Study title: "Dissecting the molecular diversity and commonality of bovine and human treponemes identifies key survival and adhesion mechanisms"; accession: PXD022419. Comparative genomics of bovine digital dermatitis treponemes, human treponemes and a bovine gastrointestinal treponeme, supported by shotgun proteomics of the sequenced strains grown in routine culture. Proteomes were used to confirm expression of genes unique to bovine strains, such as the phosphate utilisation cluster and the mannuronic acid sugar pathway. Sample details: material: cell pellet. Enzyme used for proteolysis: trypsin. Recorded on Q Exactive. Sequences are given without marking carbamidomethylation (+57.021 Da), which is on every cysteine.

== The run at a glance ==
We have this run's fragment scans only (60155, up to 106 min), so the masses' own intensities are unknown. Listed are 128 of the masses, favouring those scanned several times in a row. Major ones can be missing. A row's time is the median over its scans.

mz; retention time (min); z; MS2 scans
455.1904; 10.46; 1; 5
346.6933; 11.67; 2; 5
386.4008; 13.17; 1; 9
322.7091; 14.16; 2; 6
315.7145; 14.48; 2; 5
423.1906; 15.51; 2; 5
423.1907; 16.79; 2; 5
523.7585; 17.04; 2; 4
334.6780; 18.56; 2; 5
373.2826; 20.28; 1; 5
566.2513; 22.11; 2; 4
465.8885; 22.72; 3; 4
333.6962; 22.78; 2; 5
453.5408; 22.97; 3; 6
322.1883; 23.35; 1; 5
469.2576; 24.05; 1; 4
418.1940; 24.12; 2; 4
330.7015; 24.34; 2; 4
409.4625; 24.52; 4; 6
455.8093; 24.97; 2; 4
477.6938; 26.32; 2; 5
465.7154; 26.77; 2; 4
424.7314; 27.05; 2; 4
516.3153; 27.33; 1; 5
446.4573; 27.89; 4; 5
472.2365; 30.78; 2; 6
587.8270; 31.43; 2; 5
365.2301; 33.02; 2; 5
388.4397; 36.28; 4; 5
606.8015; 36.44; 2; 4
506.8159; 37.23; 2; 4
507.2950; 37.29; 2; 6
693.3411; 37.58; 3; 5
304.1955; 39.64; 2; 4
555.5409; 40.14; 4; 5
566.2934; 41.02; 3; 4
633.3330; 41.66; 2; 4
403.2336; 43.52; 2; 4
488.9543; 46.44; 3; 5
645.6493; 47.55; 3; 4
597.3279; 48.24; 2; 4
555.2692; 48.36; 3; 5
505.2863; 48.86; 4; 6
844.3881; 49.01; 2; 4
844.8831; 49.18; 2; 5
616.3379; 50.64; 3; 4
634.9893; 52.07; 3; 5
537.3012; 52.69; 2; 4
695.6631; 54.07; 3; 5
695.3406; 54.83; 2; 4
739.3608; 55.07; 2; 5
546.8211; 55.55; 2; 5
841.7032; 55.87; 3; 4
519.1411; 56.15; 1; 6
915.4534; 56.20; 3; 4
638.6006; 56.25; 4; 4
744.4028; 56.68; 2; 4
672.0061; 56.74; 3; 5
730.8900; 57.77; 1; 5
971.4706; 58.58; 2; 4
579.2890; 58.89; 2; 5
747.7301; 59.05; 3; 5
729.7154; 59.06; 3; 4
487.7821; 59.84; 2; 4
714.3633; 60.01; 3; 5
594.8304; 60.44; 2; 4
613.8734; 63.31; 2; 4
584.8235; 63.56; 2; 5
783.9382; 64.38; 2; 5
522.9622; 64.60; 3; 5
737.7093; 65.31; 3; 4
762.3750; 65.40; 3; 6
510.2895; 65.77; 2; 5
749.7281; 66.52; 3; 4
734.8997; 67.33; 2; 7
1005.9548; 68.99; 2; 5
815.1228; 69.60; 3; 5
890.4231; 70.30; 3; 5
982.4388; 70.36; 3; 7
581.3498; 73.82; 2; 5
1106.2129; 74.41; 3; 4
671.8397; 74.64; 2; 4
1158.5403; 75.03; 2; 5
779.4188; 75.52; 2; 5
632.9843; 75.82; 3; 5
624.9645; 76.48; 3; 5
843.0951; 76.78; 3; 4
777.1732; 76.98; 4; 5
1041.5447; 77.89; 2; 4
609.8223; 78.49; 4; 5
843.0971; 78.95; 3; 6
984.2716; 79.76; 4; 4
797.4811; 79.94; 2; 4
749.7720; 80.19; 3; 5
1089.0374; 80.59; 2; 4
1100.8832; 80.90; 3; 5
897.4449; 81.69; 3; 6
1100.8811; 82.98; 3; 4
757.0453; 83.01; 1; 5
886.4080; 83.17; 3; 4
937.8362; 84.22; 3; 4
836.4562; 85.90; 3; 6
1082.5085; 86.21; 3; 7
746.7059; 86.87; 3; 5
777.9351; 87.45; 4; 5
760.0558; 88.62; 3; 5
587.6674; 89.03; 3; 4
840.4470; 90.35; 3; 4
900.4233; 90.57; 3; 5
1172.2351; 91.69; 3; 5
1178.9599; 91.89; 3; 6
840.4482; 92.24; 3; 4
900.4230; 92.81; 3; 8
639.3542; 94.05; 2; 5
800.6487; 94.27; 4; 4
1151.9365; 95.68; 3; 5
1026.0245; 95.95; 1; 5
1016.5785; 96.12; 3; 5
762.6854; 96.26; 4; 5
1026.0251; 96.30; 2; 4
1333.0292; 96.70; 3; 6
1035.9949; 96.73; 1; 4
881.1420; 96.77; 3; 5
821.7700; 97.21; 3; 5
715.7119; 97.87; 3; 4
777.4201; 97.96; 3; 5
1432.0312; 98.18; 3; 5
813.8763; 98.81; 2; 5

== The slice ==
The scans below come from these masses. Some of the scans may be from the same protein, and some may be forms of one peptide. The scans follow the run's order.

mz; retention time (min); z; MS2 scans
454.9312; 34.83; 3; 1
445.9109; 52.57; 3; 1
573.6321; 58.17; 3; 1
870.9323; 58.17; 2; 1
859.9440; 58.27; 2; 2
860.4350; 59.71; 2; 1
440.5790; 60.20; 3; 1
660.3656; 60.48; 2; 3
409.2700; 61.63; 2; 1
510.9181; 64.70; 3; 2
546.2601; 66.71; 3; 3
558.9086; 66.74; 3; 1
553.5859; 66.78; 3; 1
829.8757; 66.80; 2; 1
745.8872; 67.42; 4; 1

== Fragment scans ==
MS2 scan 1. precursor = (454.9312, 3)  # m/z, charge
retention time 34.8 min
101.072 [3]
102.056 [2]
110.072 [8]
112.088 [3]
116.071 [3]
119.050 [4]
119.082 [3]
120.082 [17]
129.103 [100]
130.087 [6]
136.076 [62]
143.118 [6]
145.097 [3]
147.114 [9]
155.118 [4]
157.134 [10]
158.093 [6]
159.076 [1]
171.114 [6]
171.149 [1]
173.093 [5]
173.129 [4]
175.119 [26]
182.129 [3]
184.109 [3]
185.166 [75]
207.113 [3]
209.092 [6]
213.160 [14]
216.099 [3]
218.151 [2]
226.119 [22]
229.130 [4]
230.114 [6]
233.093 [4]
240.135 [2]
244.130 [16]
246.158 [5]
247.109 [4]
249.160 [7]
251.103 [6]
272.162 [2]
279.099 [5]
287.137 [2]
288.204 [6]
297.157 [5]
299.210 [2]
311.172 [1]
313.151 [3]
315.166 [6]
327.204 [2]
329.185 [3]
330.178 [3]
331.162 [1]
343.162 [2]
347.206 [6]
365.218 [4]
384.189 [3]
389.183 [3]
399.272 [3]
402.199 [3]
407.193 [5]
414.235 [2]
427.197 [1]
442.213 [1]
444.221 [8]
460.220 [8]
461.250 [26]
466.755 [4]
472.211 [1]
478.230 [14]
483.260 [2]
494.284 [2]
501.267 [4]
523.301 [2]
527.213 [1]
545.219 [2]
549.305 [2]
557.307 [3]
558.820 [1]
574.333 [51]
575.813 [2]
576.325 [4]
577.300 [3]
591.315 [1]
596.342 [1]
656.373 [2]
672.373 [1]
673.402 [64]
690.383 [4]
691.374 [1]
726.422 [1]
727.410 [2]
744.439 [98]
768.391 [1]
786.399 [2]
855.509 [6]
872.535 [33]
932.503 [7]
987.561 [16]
Interpreted peaks: y1 175.119 | y2 246.158 | y3 347.206 | y4 461.250 | y5 574.333 | y6 673.402 | y7 744.439 | y8 872.535 | y9 987.561 | y9 2+ 494.284 | y10 2+ 575.813 | b2 213.160 | b6 690.383 | y1-NH3 158.093 | y2-NH3 229.130 | y3-NH3 330.178 | y4-NH3 444.221 | y5-NH3 557.307 | y6-NH3 656.373 | y7-H2O 726.422 | y7-NH3 727.410 | y8-NH3 855.509 | b6-H2O 672.373 | a2 185.166 | internal AV-CO 143.118 | internal TA-CO 145.097 | internal AV 171.114 | internal TA 173.093 | internal NT 216.099 | internal DK 244.130 | internal YD-CO 251.103 | internal YD 279.099 | internal NTA 287.137 | internal KAV 299.210 | internal LNT-H2O 311.172 | internal DKA 315.166 | internal VLN 327.204 | internal LNT 329.185 | internal YDK 407.193 | internal DKAV 414.235 | internal YDKA 478.230 | immonium R-NH3 112.088 | immonium Y 136.076
Leading candidate: VIYDKAVLNTAR
P(correct): 99%
Other contenders: none in contention
Another precursor seems to contribute: TQTAVVVAIGDDKEKIK (4+), giving y1 147.114 | b2 230.114 | b3 331.162 | b4 402.199 | b5 501.267 | y8 932.503

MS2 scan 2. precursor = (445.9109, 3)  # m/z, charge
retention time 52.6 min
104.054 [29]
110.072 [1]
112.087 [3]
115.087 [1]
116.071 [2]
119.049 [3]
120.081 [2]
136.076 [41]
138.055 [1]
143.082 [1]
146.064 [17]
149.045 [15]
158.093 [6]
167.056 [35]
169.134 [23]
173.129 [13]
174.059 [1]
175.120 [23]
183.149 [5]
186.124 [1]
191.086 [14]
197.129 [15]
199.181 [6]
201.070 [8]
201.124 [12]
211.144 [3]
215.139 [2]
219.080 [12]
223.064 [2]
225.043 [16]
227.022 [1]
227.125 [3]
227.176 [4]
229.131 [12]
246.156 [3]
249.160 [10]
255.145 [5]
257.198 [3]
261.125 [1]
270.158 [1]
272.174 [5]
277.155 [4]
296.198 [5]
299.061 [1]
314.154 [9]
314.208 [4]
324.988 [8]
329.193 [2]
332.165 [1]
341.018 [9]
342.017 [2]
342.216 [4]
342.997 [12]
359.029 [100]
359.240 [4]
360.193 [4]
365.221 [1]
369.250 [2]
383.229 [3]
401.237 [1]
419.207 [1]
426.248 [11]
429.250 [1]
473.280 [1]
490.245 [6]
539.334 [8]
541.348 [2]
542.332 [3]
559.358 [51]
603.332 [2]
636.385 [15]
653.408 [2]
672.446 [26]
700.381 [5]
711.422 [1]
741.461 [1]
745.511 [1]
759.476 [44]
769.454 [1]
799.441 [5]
Interpreted peaks: y1 175.120 | y2 272.174 | y3 419.207 | y4 490.245 | y5 603.332 | y6 700.381 | b2 277.155 | b4 473.280 | y1-NH3 158.093 | y2-NH3 255.145 | y4-CH4SO 426.248 | y5-CH4SO 539.334 | y6-CH4SO 636.385 | a2 249.160 | immonium M 104.054 | immonium R-NH3 112.087 | immonium Y 136.076
Leading candidate: LYPVYPLAM[Oxidation]PR
P(correct): 99%
Other contenders: none in contention
Another precursor seems to contribute: MSILSLAR (2+), giving b2 219.080 | y2 246.156 | b3 332.165 | y3 359.240 | y5 559.358 | y6 672.446 | y7 759.476

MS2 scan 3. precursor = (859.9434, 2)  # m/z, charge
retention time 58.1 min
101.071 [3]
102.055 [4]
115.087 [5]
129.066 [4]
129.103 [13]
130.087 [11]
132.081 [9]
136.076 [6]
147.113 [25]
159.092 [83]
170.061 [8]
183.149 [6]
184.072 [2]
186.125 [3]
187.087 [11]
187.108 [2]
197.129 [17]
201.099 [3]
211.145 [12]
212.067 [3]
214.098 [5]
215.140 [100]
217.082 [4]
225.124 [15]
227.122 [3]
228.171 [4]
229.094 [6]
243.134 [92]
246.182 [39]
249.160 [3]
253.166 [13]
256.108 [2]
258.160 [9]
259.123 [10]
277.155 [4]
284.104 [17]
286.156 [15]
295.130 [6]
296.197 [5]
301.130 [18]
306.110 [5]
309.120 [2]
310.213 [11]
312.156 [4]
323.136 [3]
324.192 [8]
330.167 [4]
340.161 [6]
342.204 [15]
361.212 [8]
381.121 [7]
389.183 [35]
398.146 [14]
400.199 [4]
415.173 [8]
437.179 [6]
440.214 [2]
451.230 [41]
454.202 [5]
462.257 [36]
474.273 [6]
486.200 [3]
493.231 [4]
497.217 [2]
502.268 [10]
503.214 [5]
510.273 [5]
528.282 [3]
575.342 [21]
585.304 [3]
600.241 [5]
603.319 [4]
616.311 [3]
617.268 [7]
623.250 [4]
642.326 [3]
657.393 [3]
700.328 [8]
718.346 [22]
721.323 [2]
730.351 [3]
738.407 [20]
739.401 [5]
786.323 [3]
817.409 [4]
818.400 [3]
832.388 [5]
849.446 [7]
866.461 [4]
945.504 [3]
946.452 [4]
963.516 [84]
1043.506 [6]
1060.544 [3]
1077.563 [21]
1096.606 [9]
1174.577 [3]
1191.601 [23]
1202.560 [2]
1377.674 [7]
Interpreted peaks: y1 147.113 | y2 246.182 | y3 361.212 | y4 462.257 | y5 575.342 | y6 738.407 | y7 866.461 | y8 963.516 | y9 1077.563 | y10 1191.601 | y11 1377.674 | b2 243.134 | b3 342.204 | b4 528.282 | b5 642.326 | y1-H2O 129.103 | y1-NH3 130.087 | y2-H2O 228.171 | y7-NH3 849.446 | y8-H2O 945.504 | y9-NH3 1060.544 | y10-NH3 1174.577 | b2-H2O 225.124 | b3-H2O 324.192 | b4-H2O 510.273 | a1 102.055 | a2 215.140 | internal NN-CO 201.099 | internal TD 217.082 | internal NN 229.094 | internal YI-CO 249.160 | internal VW-CO 258.160 | internal YI 277.155 | internal VW 286.156 | internal WN 301.130 | internal ITD-H2O 312.156 | internal ITD 330.167 | internal NPQ 340.161 | internal PQY 389.183 | internal VWN 400.199 | internal WNN 415.173 | internal NNPQ 454.202 | internal YITD 493.231 | internal PQYI 502.268 | internal PQYIT 603.319 | internal PQYITD 718.346 | immonium Q 101.071 | immonium Y 136.076 | immonium W 159.092
Leading candidate: ELVWNNPQYITDVK
P(correct): 99%
Other contenders: none in contention

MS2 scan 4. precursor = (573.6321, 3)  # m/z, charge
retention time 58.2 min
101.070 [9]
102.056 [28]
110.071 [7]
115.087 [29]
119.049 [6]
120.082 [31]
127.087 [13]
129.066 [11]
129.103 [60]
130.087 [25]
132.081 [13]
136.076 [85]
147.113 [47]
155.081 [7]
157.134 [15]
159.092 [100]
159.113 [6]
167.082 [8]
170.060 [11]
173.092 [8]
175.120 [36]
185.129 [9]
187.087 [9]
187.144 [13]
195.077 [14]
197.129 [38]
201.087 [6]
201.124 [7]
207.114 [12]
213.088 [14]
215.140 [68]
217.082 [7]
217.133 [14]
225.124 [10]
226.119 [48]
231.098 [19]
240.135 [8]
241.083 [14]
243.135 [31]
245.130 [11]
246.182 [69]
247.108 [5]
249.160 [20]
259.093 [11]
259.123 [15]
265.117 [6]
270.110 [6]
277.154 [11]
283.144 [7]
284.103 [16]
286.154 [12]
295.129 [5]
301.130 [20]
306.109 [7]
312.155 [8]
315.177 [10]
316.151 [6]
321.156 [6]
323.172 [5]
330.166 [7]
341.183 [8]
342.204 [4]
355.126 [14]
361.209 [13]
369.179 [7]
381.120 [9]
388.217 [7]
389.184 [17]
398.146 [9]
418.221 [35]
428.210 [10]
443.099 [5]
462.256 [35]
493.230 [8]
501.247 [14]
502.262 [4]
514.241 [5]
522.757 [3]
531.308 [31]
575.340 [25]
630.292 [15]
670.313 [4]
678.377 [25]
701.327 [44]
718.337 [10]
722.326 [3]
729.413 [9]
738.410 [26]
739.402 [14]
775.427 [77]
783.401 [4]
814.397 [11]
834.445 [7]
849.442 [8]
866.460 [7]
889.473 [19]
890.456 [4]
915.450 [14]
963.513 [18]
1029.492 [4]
Same neutral mass as scan 3, at another charge and at about the same time. The peaks in common include scan 3's y1, y2, y3, y4, y5, y6, y7 and y8.
Interpreted peaks: y1 147.113 | y2 246.182 | y3 361.209 | y4 462.256 | y5 575.340 | y6 738.410 | y7 866.460 | y8 963.513 | b2 243.135 | b3 342.204 | y1-H2O 129.103 | y1-NH3 130.087 | y7-NH3 849.442 | b2-H2O 225.124 | a1 102.056 | a2 215.140 | internal ITD-H2O 312.155 | internal TDV 316.151 | internal ITD 330.166 | internal PQY 389.184 | internal YITD 493.230 | internal VWNN 514.241 | immonium Q 101.070 | immonium Y 136.076 | immonium W 159.092
Leading candidate: ELVWNNPQYITDVK
P(correct): 99%
Other contenders: none in contention

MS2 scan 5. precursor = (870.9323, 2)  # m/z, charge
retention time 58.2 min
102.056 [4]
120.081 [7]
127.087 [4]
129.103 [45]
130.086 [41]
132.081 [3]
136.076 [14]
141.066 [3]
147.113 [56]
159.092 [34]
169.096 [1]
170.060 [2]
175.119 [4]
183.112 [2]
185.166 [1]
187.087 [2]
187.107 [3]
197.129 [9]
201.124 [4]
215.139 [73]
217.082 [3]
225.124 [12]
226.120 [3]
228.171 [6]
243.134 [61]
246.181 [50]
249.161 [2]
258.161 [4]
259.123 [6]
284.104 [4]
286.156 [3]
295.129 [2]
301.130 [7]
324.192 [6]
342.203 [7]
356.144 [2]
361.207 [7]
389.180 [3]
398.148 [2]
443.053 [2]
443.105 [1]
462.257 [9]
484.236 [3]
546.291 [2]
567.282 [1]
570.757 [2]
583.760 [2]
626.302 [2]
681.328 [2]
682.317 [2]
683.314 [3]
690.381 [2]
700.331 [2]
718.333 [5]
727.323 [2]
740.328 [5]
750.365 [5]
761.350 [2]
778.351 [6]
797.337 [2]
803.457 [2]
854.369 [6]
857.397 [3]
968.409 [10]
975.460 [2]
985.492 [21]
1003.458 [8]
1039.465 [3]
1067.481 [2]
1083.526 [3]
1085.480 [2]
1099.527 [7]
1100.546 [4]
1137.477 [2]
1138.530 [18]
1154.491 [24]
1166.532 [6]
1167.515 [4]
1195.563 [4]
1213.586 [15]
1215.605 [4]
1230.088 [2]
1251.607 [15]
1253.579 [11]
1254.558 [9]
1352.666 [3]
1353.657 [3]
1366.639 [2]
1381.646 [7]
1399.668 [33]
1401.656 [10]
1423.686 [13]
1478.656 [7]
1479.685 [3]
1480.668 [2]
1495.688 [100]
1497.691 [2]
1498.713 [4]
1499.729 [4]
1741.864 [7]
Interpreted peaks: none
Leading candidate: no reliable match

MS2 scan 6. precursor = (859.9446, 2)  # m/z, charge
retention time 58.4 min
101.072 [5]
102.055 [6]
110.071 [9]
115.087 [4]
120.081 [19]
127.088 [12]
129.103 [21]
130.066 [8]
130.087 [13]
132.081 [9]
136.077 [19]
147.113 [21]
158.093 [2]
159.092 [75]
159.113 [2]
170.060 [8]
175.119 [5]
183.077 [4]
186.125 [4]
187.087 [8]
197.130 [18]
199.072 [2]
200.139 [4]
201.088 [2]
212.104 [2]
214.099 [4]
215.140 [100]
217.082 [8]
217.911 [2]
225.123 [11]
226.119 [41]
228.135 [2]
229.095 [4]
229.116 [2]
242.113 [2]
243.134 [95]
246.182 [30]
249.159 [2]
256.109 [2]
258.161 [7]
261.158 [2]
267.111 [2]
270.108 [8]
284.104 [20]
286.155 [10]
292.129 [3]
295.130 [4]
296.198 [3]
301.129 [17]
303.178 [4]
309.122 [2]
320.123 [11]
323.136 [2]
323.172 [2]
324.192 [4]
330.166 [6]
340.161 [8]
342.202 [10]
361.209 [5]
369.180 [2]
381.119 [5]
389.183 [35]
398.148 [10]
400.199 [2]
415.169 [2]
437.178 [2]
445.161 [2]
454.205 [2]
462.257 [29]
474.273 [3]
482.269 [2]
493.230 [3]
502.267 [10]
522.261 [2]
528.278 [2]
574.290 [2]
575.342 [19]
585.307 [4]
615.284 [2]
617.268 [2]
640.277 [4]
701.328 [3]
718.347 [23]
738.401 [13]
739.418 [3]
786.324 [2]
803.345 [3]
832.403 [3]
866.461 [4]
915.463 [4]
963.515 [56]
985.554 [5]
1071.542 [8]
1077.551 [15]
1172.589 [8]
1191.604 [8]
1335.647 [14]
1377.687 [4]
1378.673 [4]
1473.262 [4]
The same neutral mass as scan 4, in a different charge state and at about the same time. The peaks in common include scan 4's y1, y2, y3, y4, y5, y6, y7 and y8.
Interpreted peaks: y1 147.113 | y2 246.182 | y3 361.209 | y4 462.257 | y5 575.342 | y6 738.401 | y7 866.461 | y8 963.515 | y8 2+ 482.269 | y9 1077.551 | y10 1191.604 | y11 1377.687 | b2 243.134 | b3 342.202 | b4 528.278 | y1-H2O 129.103 | y1-NH3 130.087 | b2-H2O 225.123 | b3-H2O 324.192 | a1 102.055 | a2 215.140 | internal TD-H2O 199.072 | internal NP 212.104 | internal TD 217.082 | internal PQ 226.119 | internal NN 229.095 | internal VW-CO 258.161 | internal VW 286.155 | internal QY 292.129 | internal WN 301.129 | internal ITD 330.166 | internal NPQ 340.161 | internal PQY 389.183 | internal VWN 400.199 | internal NNPQ 454.205 | internal YITD 493.230 | internal PQYI 502.267 | internal PQYITD 718.347 | immonium Q 101.072 | immonium Y 136.077 | immonium W 159.092
Leading candidate: ELVWNNPQYITDVK
P(correct): 99%
Other contenders: none in contention

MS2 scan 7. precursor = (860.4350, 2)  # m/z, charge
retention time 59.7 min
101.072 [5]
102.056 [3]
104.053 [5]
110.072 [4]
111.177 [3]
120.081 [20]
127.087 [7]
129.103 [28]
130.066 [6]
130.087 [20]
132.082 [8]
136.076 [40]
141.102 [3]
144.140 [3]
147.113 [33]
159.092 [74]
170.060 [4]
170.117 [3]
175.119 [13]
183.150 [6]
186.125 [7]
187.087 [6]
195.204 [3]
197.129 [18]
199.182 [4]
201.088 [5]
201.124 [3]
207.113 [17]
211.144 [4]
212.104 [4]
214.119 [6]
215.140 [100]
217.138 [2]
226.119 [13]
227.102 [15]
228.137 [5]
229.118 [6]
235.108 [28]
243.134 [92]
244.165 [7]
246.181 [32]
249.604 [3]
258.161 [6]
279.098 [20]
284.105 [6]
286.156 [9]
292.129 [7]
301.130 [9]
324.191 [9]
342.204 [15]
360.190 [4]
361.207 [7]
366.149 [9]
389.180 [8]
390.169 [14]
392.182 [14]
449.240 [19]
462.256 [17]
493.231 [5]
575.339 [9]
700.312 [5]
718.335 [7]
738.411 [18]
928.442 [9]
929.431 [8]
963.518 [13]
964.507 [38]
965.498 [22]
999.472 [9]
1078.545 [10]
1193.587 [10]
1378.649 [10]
Against scan 6, this peptide measures about 0.98 Da heavier. Recurring here: scan 6's b3, y1, y2, y3, y4, y5, y6 and y8. Shifted by that mass: that scan's y9 to 1078.545, y11 to 1378.649.
Interpreted peaks: y1 147.113 | y2 246.181 | y3 361.207 | y4 462.256 | y5 575.339 | y6 738.411 | y8 963.518 | y9 1078.545 | y11 1378.649 | b2 243.134 | b3 342.204 | y1-H2O 129.103 | y1-NH3 130.087 | b3-H2O 324.191 | a1 102.056 | a2 215.140 | internal PQ 226.119 | internal VW-CO 258.161 | internal VW 286.156 | internal QY 292.129 | internal WN 301.130 | internal PQY 389.180 | internal YITD 493.231 | immonium Q 101.072 | immonium Y 136.076 | immonium W 159.092
Leading candidate: ELVWNN[Deamidated]PQYITDVK
P(correct): 70%
Other contenders: ELVWNNPQ[Deamidated]YITDVK, 25%

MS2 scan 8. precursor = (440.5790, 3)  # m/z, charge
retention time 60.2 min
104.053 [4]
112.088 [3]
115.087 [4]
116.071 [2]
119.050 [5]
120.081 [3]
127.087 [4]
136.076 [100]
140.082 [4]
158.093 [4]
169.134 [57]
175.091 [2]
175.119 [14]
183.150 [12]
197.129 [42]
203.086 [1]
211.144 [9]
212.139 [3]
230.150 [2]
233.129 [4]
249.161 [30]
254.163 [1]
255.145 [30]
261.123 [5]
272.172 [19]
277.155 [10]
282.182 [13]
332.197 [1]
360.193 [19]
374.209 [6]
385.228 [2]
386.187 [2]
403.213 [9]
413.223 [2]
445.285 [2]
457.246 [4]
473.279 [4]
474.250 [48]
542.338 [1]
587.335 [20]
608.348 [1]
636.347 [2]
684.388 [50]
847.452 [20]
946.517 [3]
Relative to scan 2, this peptide measures about 16.00 Da lighter. Recurring here: that scan's b2, b4, y1 and y2. Shifted by that mass: scan 2's y3 to 403.213, y4 to 474.250, y5 to 587.335, y6 to 684.388.
Interpreted peaks: y1 175.119 | y2 272.172 | y3 403.213 | y4 474.250 | y5 587.335 | y6 684.388 | y7 847.452 | y8 946.517 | b2 277.155 | b3 374.209 | b4 473.279 | b5 636.347 | y1-NH3 158.093 | y2-H2O 254.163 | y2-NH3 255.145 | y3-NH3 386.187 | a2 249.161 | a4 445.285 | a5 608.348 | internal PV-CO 169.134 | internal AM-CO 175.091 | internal PL-CO 183.150 | internal PV 197.129 | internal AM 203.086 | internal PL 211.144 | internal YP-CO 233.129 | internal YP 261.123 | internal PLA 282.182 | internal YPV 360.193 | internal PLAM 413.223 | internal PVYP 457.246 | immonium M 104.053 | immonium R-NH3 112.088 | immonium Y 136.076
Leading candidate: LYPVYPLAMPR
P(correct): 99%
Other contenders: none in contention

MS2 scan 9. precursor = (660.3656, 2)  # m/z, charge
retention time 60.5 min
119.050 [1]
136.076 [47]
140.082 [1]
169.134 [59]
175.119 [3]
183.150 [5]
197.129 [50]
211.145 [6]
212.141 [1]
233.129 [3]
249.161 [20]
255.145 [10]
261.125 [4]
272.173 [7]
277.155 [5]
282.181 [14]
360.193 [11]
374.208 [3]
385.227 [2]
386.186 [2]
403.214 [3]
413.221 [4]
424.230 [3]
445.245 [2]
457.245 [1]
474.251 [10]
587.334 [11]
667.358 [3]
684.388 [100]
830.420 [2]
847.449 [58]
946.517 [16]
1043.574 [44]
Same neutral mass as scan 8, in a different charge state and at about the same time. The peaks in common include that scan's y1, y2, y3, y4, y5, y6, y7 and y8.
Interpreted peaks: y1 175.119 | y2 272.173 | y3 403.214 | y4 474.251 | y5 587.334 | y6 684.388 | y7 847.449 | y7 2+ 424.230 | y8 946.517 | y9 1043.574 | b2 277.155 | b3 374.208 | y2-NH3 255.145 | y3-NH3 386.186 | y6-NH3 667.358 | y7-NH3 830.420 | a2 249.161 | internal PV-CO 169.134 | internal PL-CO 183.150 | internal PV 197.129 | internal PL 211.145 | internal YP-CO 233.129 | internal YP 261.125 | internal PLA 282.181 | internal YPV 360.193 | internal PLAM 413.221 | internal YPLA 445.245 | internal PVYP 457.245 | immonium Y 136.076
Leading candidate: LYPVYPLAMPR
P(correct): 99%
Other contenders: none in contention

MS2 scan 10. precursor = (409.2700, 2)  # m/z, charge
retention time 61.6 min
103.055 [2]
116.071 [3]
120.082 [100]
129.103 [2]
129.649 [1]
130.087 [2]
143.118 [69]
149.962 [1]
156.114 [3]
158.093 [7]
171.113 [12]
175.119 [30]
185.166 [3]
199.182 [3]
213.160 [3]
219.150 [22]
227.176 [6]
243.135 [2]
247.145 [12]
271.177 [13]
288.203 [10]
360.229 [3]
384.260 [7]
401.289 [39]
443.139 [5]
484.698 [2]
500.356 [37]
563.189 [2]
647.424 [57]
Interpreted peaks: y1 175.119 | y2 288.203 | y3 401.289 | y4 500.356 | y5 647.424 | b2 171.113 | y1-NH3 158.093 | y2-NH3 271.177 | y3-NH3 384.260 | a2 143.118 | internal VL-CO 185.166 | internal LL-CO 199.182 | internal VL 213.160 | internal FV-CO 219.150 | internal LL 227.176 | internal FV 247.145 | internal LFV 360.229 | immonium F 120.082
Leading candidate: GLFVLLR
P(correct): 98%
Other contenders: none in contention

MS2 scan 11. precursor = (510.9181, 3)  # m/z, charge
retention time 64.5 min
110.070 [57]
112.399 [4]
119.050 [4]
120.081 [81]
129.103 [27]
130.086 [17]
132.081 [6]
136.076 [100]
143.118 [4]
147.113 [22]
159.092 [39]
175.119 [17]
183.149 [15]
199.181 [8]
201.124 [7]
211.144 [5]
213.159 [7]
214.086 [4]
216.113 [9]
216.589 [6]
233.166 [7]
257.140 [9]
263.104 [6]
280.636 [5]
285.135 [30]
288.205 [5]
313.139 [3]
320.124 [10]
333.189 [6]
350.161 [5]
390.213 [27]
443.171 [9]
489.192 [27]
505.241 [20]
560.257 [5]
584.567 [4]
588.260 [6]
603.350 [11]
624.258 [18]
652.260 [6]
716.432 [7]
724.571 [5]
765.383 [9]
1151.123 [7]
Interpreted peaks: y1 147.113 | y2 333.189 | y3 390.213 | y4 505.241 | b2 285.135 | b3 2+ 216.589 | b4 489.192 | b5 652.260 | y1-H2O 129.103 | y1-NH3 130.086 | b5-CH4SO 588.260 | a2 257.140 | a5 624.258 | internal FD 263.104 | internal FDG 320.124 | immonium H 110.070 | immonium F 120.081 | immonium Y 136.076 | immonium W 159.092
Leading candidate: HFM[Oxidation]GYLLFDGWK as its M+1 isotope
P(correct): 99%
Other contenders: none in contention

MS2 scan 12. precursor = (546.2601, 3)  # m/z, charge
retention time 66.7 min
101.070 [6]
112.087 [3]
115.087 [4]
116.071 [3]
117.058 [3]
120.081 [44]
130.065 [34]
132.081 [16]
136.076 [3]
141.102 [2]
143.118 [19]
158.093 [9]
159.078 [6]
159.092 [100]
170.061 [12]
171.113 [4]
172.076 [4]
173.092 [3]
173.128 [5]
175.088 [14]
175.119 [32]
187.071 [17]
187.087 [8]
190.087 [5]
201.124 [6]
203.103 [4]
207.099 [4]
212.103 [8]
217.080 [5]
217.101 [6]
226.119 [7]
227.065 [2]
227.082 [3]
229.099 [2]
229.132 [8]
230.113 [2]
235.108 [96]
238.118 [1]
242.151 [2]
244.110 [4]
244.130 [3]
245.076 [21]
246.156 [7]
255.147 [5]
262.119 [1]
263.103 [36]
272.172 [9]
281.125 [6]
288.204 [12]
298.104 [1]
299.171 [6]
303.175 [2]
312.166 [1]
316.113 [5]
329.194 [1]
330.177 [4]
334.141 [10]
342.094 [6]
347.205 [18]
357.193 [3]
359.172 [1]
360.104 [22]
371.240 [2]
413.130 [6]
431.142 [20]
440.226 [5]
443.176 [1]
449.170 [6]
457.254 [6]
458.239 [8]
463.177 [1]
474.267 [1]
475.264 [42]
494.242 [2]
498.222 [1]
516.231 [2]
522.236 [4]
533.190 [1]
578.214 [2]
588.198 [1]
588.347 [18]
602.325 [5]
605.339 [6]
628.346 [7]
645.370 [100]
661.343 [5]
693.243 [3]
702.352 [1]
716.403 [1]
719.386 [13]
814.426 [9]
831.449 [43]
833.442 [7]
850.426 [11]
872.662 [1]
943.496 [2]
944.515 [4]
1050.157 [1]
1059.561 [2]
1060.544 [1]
Interpreted peaks: y1 175.119 | y2 246.156 | y3 347.205 | y4 475.264 | y5 588.347 | y6 645.370 | y7 831.449 | y9 1059.561 | b2 263.103 | b3 334.141 | b4 449.170 | b5 578.214 | b6 693.243 | y1-NH3 158.093 | y2-NH3 229.132 | y3-H2O 329.194 | y3-NH3 330.177 | y4-H2O 457.254 | y4-NH3 458.239 | y6-NH3 628.346 | y7-NH3 814.426 | a2 235.108 | internal GI-CO 143.118 | internal AD-CO 159.078 | internal GI 171.113 | internal TA 173.092 | internal AD 187.071 | internal QT-H2O 212.103 | internal DE-H2O 227.065 | internal QT 230.113 | internal IQ 242.151 | internal WG 244.110 | internal DE 245.076 | internal ADE-H2O 298.104 | internal GIQ 299.171 | internal ADE 316.113 | internal DED-H2O 342.094 | internal IWG 357.193 | internal DED 360.104 | internal ADED 431.142 | immonium Q 101.070 | immonium R-NH3 112.087 | immonium F 120.081 | immonium W 159.092
Leading candidate: DFADEDIWGIQTAR
P(correct): 99%
Other contenders: none in contention

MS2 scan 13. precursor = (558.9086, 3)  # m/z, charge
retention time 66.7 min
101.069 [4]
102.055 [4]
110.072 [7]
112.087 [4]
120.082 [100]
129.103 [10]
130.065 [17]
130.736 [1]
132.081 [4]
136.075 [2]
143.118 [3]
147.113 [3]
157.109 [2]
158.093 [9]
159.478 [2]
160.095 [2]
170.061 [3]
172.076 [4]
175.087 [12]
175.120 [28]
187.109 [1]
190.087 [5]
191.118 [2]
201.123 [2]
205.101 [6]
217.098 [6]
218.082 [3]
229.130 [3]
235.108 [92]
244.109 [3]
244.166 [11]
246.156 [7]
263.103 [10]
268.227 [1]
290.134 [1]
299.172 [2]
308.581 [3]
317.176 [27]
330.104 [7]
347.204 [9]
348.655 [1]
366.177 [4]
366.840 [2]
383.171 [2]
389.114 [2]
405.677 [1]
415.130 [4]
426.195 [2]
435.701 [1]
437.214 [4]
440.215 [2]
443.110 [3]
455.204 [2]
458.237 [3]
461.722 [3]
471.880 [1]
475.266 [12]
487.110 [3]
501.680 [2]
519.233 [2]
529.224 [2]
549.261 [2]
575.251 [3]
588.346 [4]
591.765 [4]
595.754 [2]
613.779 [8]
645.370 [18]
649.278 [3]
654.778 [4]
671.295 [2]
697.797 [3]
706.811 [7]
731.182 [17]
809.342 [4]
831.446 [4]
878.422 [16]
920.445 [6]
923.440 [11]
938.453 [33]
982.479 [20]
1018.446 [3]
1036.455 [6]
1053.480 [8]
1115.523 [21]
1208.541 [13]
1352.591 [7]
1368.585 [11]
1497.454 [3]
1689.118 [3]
Relative to scan 12, this peptide measures about 37.95 Da heavier. The peaks in common include that scan's b2, y1, y2, y3, y4, y5, y6 and y7. Moved by the same mass: scan 12's b6 to 731.182.
Interpreted peaks: y1 175.120 | y2 246.156 | y3 347.204 | y4 475.266 | y5 588.346 | y6 645.370 | y7 831.446 | y9 2+ 549.261 | y10 2+ 613.779 | y11 2+ 671.295 | y12 2+ 706.811 | b2 263.103 | b6 731.182 | y1-H2O 157.109 | y1-NH3 158.093 | y2-NH3 229.130 | y4-NH3 458.237 | y10-H2O 1208.541 | y12-H2O 2+ 697.797 | a2 235.108 | internal WG 244.109 | internal GIQ 299.172 | immonium E 102.055 | immonium R-NH3 112.087 | immonium F 120.082
Leading candidate: DFADEDIWGIQTAR plus a calcium ion in place of two protons (+37.947 Da), site not determined
P(correct): 90%
Other contenders: none in contention

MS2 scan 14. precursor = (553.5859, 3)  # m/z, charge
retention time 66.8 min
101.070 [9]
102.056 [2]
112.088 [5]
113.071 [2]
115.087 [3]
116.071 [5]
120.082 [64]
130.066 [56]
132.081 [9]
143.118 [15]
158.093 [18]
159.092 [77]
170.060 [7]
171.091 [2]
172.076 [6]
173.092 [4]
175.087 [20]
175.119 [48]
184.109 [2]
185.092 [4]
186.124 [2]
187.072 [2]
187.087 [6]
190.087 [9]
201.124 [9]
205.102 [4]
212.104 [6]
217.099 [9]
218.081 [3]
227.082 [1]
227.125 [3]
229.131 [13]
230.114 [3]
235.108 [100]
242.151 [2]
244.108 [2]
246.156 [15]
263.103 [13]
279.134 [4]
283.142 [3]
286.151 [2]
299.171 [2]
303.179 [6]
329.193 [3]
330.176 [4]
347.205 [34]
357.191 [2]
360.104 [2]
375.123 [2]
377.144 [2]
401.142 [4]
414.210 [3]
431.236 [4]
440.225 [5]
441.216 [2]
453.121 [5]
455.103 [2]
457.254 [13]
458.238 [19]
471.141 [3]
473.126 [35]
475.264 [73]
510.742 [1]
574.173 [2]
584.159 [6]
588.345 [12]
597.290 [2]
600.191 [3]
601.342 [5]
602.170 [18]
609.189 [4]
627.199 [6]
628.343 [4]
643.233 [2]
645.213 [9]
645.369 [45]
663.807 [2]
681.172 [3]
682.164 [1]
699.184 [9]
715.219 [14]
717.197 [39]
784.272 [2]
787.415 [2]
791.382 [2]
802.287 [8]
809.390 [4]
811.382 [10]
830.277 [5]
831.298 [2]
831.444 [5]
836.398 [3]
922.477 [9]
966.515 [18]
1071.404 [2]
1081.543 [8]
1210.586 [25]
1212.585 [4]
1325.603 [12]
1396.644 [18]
Against scan 12, this peptide measures about 21.98 Da heavier. Recurring here: that scan's b2, y1, y2, y3, y4, y5, y6 and y7. Moved by the same mass: scan 12's b6 to 715.219, y9 to 1081.543.
Interpreted peaks: y1 175.119 | y2 246.156 | y3 347.205 | y4 475.264 | y5 588.345 | y6 645.369 | y7 831.444 | y9 1081.543 | y10 1210.586 | y11 1325.603 | y12 1396.644 | b2 263.103 | b6 715.219 | b9 1071.404 | y1-NH3 158.093 | y2-NH3 229.131 | y3-H2O 329.193 | y3-NH3 330.176 | y4-H2O 457.254 | y4-NH3 458.238 | y6-NH3 628.343 | a2 235.108 | internal TA 173.092 | internal AD 187.072 | internal QT-H2O 212.104 | internal QT 230.114 | internal IQ 242.151 | internal WG 244.108 | internal GIQ 299.171 | internal IWG 357.191 | internal ADED[Cation:Na] 453.121 | immonium Q 101.070 | immonium E 102.056 | immonium R-NH3 112.088 | immonium F 120.082 | immonium W 159.092
Leading candidate: DFADEDIWGIQTAR with a sodium ion in place of a proton (+21.982 Da) (unlocalised)
P(correct): 90%
Other contenders: none in contention

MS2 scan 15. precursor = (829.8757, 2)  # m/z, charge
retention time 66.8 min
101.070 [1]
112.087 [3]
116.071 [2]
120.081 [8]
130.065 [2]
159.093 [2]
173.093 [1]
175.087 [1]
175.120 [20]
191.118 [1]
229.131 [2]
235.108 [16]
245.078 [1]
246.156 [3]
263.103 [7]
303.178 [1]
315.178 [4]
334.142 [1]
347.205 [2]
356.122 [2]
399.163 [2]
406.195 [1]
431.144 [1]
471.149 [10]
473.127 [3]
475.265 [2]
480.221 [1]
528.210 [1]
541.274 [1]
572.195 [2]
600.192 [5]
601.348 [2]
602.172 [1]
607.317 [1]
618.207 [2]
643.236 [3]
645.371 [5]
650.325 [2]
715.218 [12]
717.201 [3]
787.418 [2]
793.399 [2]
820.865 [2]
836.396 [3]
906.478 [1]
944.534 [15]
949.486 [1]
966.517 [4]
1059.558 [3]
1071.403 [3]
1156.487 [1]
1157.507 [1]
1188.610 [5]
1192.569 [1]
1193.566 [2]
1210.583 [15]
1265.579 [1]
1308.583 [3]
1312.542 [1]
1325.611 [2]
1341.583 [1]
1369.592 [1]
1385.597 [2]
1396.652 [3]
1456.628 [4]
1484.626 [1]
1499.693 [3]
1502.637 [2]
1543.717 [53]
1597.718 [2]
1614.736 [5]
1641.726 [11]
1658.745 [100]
Same neutral mass as scan 14, in a different charge state and at about the same time. A modification may sit on another residue here, which would move the fragments between the two sites. Shared peaks include scan 14's b9, y1, y2, y3, y4, y6, y11 and y12.
Interpreted peaks: y1 175.120 | y2 246.156 | y3 347.205 | y4 475.265 | y6 645.371 | y8 944.534 | y9 1059.558 | y10 1188.610 | y11 1325.611 | y12 1396.652 | y13 1543.717 | b2 263.103 | b3 334.142 | b4 471.149 | b5 600.192 | b6 715.218 | b9 1071.403 | b11 1312.542 | b13 1484.626 | y2-NH3 229.131 | y11-NH3 1308.583 | a2 235.108 | a5 572.195 | a13 1456.628 | p-H2O 2+ 820.865 | p 1658.745 | internal TA 173.093 | internal ED 245.078 | internal FAD[Cation:Na] 356.122 | immonium Q 101.070 | immonium R-NH3 112.087 | immonium F 120.081 | immonium W 159.093
Leading candidate: DFADEDIWGIQTAR plus a sodium ion in place of a proton (+21.982 Da), site not determined
P(correct): 90%
Other contenders: none in contention

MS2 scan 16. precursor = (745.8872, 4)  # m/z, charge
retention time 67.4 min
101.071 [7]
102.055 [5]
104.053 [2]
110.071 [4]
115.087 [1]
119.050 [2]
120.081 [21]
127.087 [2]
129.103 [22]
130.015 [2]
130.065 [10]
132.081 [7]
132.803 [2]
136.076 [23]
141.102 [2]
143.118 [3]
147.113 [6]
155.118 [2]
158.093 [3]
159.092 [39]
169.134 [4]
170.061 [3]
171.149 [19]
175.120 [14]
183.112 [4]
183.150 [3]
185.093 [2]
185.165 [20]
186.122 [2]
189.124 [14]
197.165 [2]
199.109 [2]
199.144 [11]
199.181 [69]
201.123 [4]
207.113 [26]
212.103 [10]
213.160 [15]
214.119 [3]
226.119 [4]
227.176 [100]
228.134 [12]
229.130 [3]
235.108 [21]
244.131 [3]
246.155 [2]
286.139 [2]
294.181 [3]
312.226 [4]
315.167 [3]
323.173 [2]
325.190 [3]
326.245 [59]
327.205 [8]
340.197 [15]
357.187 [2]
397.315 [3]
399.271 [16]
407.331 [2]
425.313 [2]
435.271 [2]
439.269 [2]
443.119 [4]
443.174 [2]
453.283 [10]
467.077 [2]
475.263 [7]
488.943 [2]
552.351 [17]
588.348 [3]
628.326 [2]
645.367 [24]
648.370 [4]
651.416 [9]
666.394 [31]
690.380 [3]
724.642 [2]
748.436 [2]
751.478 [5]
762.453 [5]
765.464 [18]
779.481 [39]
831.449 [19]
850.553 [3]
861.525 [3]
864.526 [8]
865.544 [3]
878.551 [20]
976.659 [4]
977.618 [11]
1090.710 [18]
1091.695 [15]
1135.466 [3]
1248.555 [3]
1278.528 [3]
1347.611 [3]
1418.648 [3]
Relative to scan 12, the neutral mass is about 1343.76 Da heavier. Shared peaks include scan 12's y1, y2, y4, y5, y6 and y7.
Interpreted peaks: y1 175.120 | y2 246.155 | y4 475.263 | y5 588.348 | y6 645.367 | y7 831.449 | b2 213.160 | b6 690.380 | y1-NH3 158.093 | y2-NH3 229.130 | a2 185.165 | immonium Q 101.071 | immonium E 102.055 | immonium F 120.081 | immonium Y 136.076 | immonium W 159.092
Leading candidate: VIYDKAVLNTARDFADEDIWGIQTAR
P(correct): 90%
Other contenders: none in contention

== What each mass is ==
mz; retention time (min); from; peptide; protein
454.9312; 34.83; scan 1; VIYDKAVLNTAR; flaA
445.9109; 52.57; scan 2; LYPVYPLAM[Oxidation]PR; flaA
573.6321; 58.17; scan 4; ELVWNNPQYITDVK; flaA
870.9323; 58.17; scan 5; unlabelled; -
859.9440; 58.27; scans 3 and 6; ELVWNNPQYITDVK; flaA
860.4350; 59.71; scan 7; ELVWNN[Deamidated]PQYITDVK (site uncertain); flaA
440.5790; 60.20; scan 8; LYPVYPLAMPR; flaA
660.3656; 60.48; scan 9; LYPVYPLAMPR; flaA
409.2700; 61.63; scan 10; GLFVLLR; flaA
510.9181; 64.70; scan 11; HFM[Oxidation]GYLLFDGWK as its M+1 isotope; flaA
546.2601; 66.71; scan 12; DFADEDIWGIQTAR; flaA
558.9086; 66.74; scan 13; DFADEDIWGIQTAR with a calcium ion in place of two protons (+37.947 Da); the site is not settled; flaA
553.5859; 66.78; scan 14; DFADEDIWGIQTAR with a sodium ion in place of a proton (+21.982 Da) (unlocalised); flaA
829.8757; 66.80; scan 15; DFADEDIWGIQTAR + a sodium ion in place of a proton (+21.982 Da) (site open); flaA
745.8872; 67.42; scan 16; VIYDKAVLNTARDFADEDIWGIQTAR; flaA

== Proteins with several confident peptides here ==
- Scans 1, 2, 3, 4, 6, 7, 8, 9, 10, 11, 12, 13, 14, 15 and 16: 7 peptides of Flagellar filament outer layer protein (flaA, A0A0B7GZY3, Treponema phagedenis). These scans cover residues 197-203, 212-237, 243-253 and 281-306 of its 360 residues.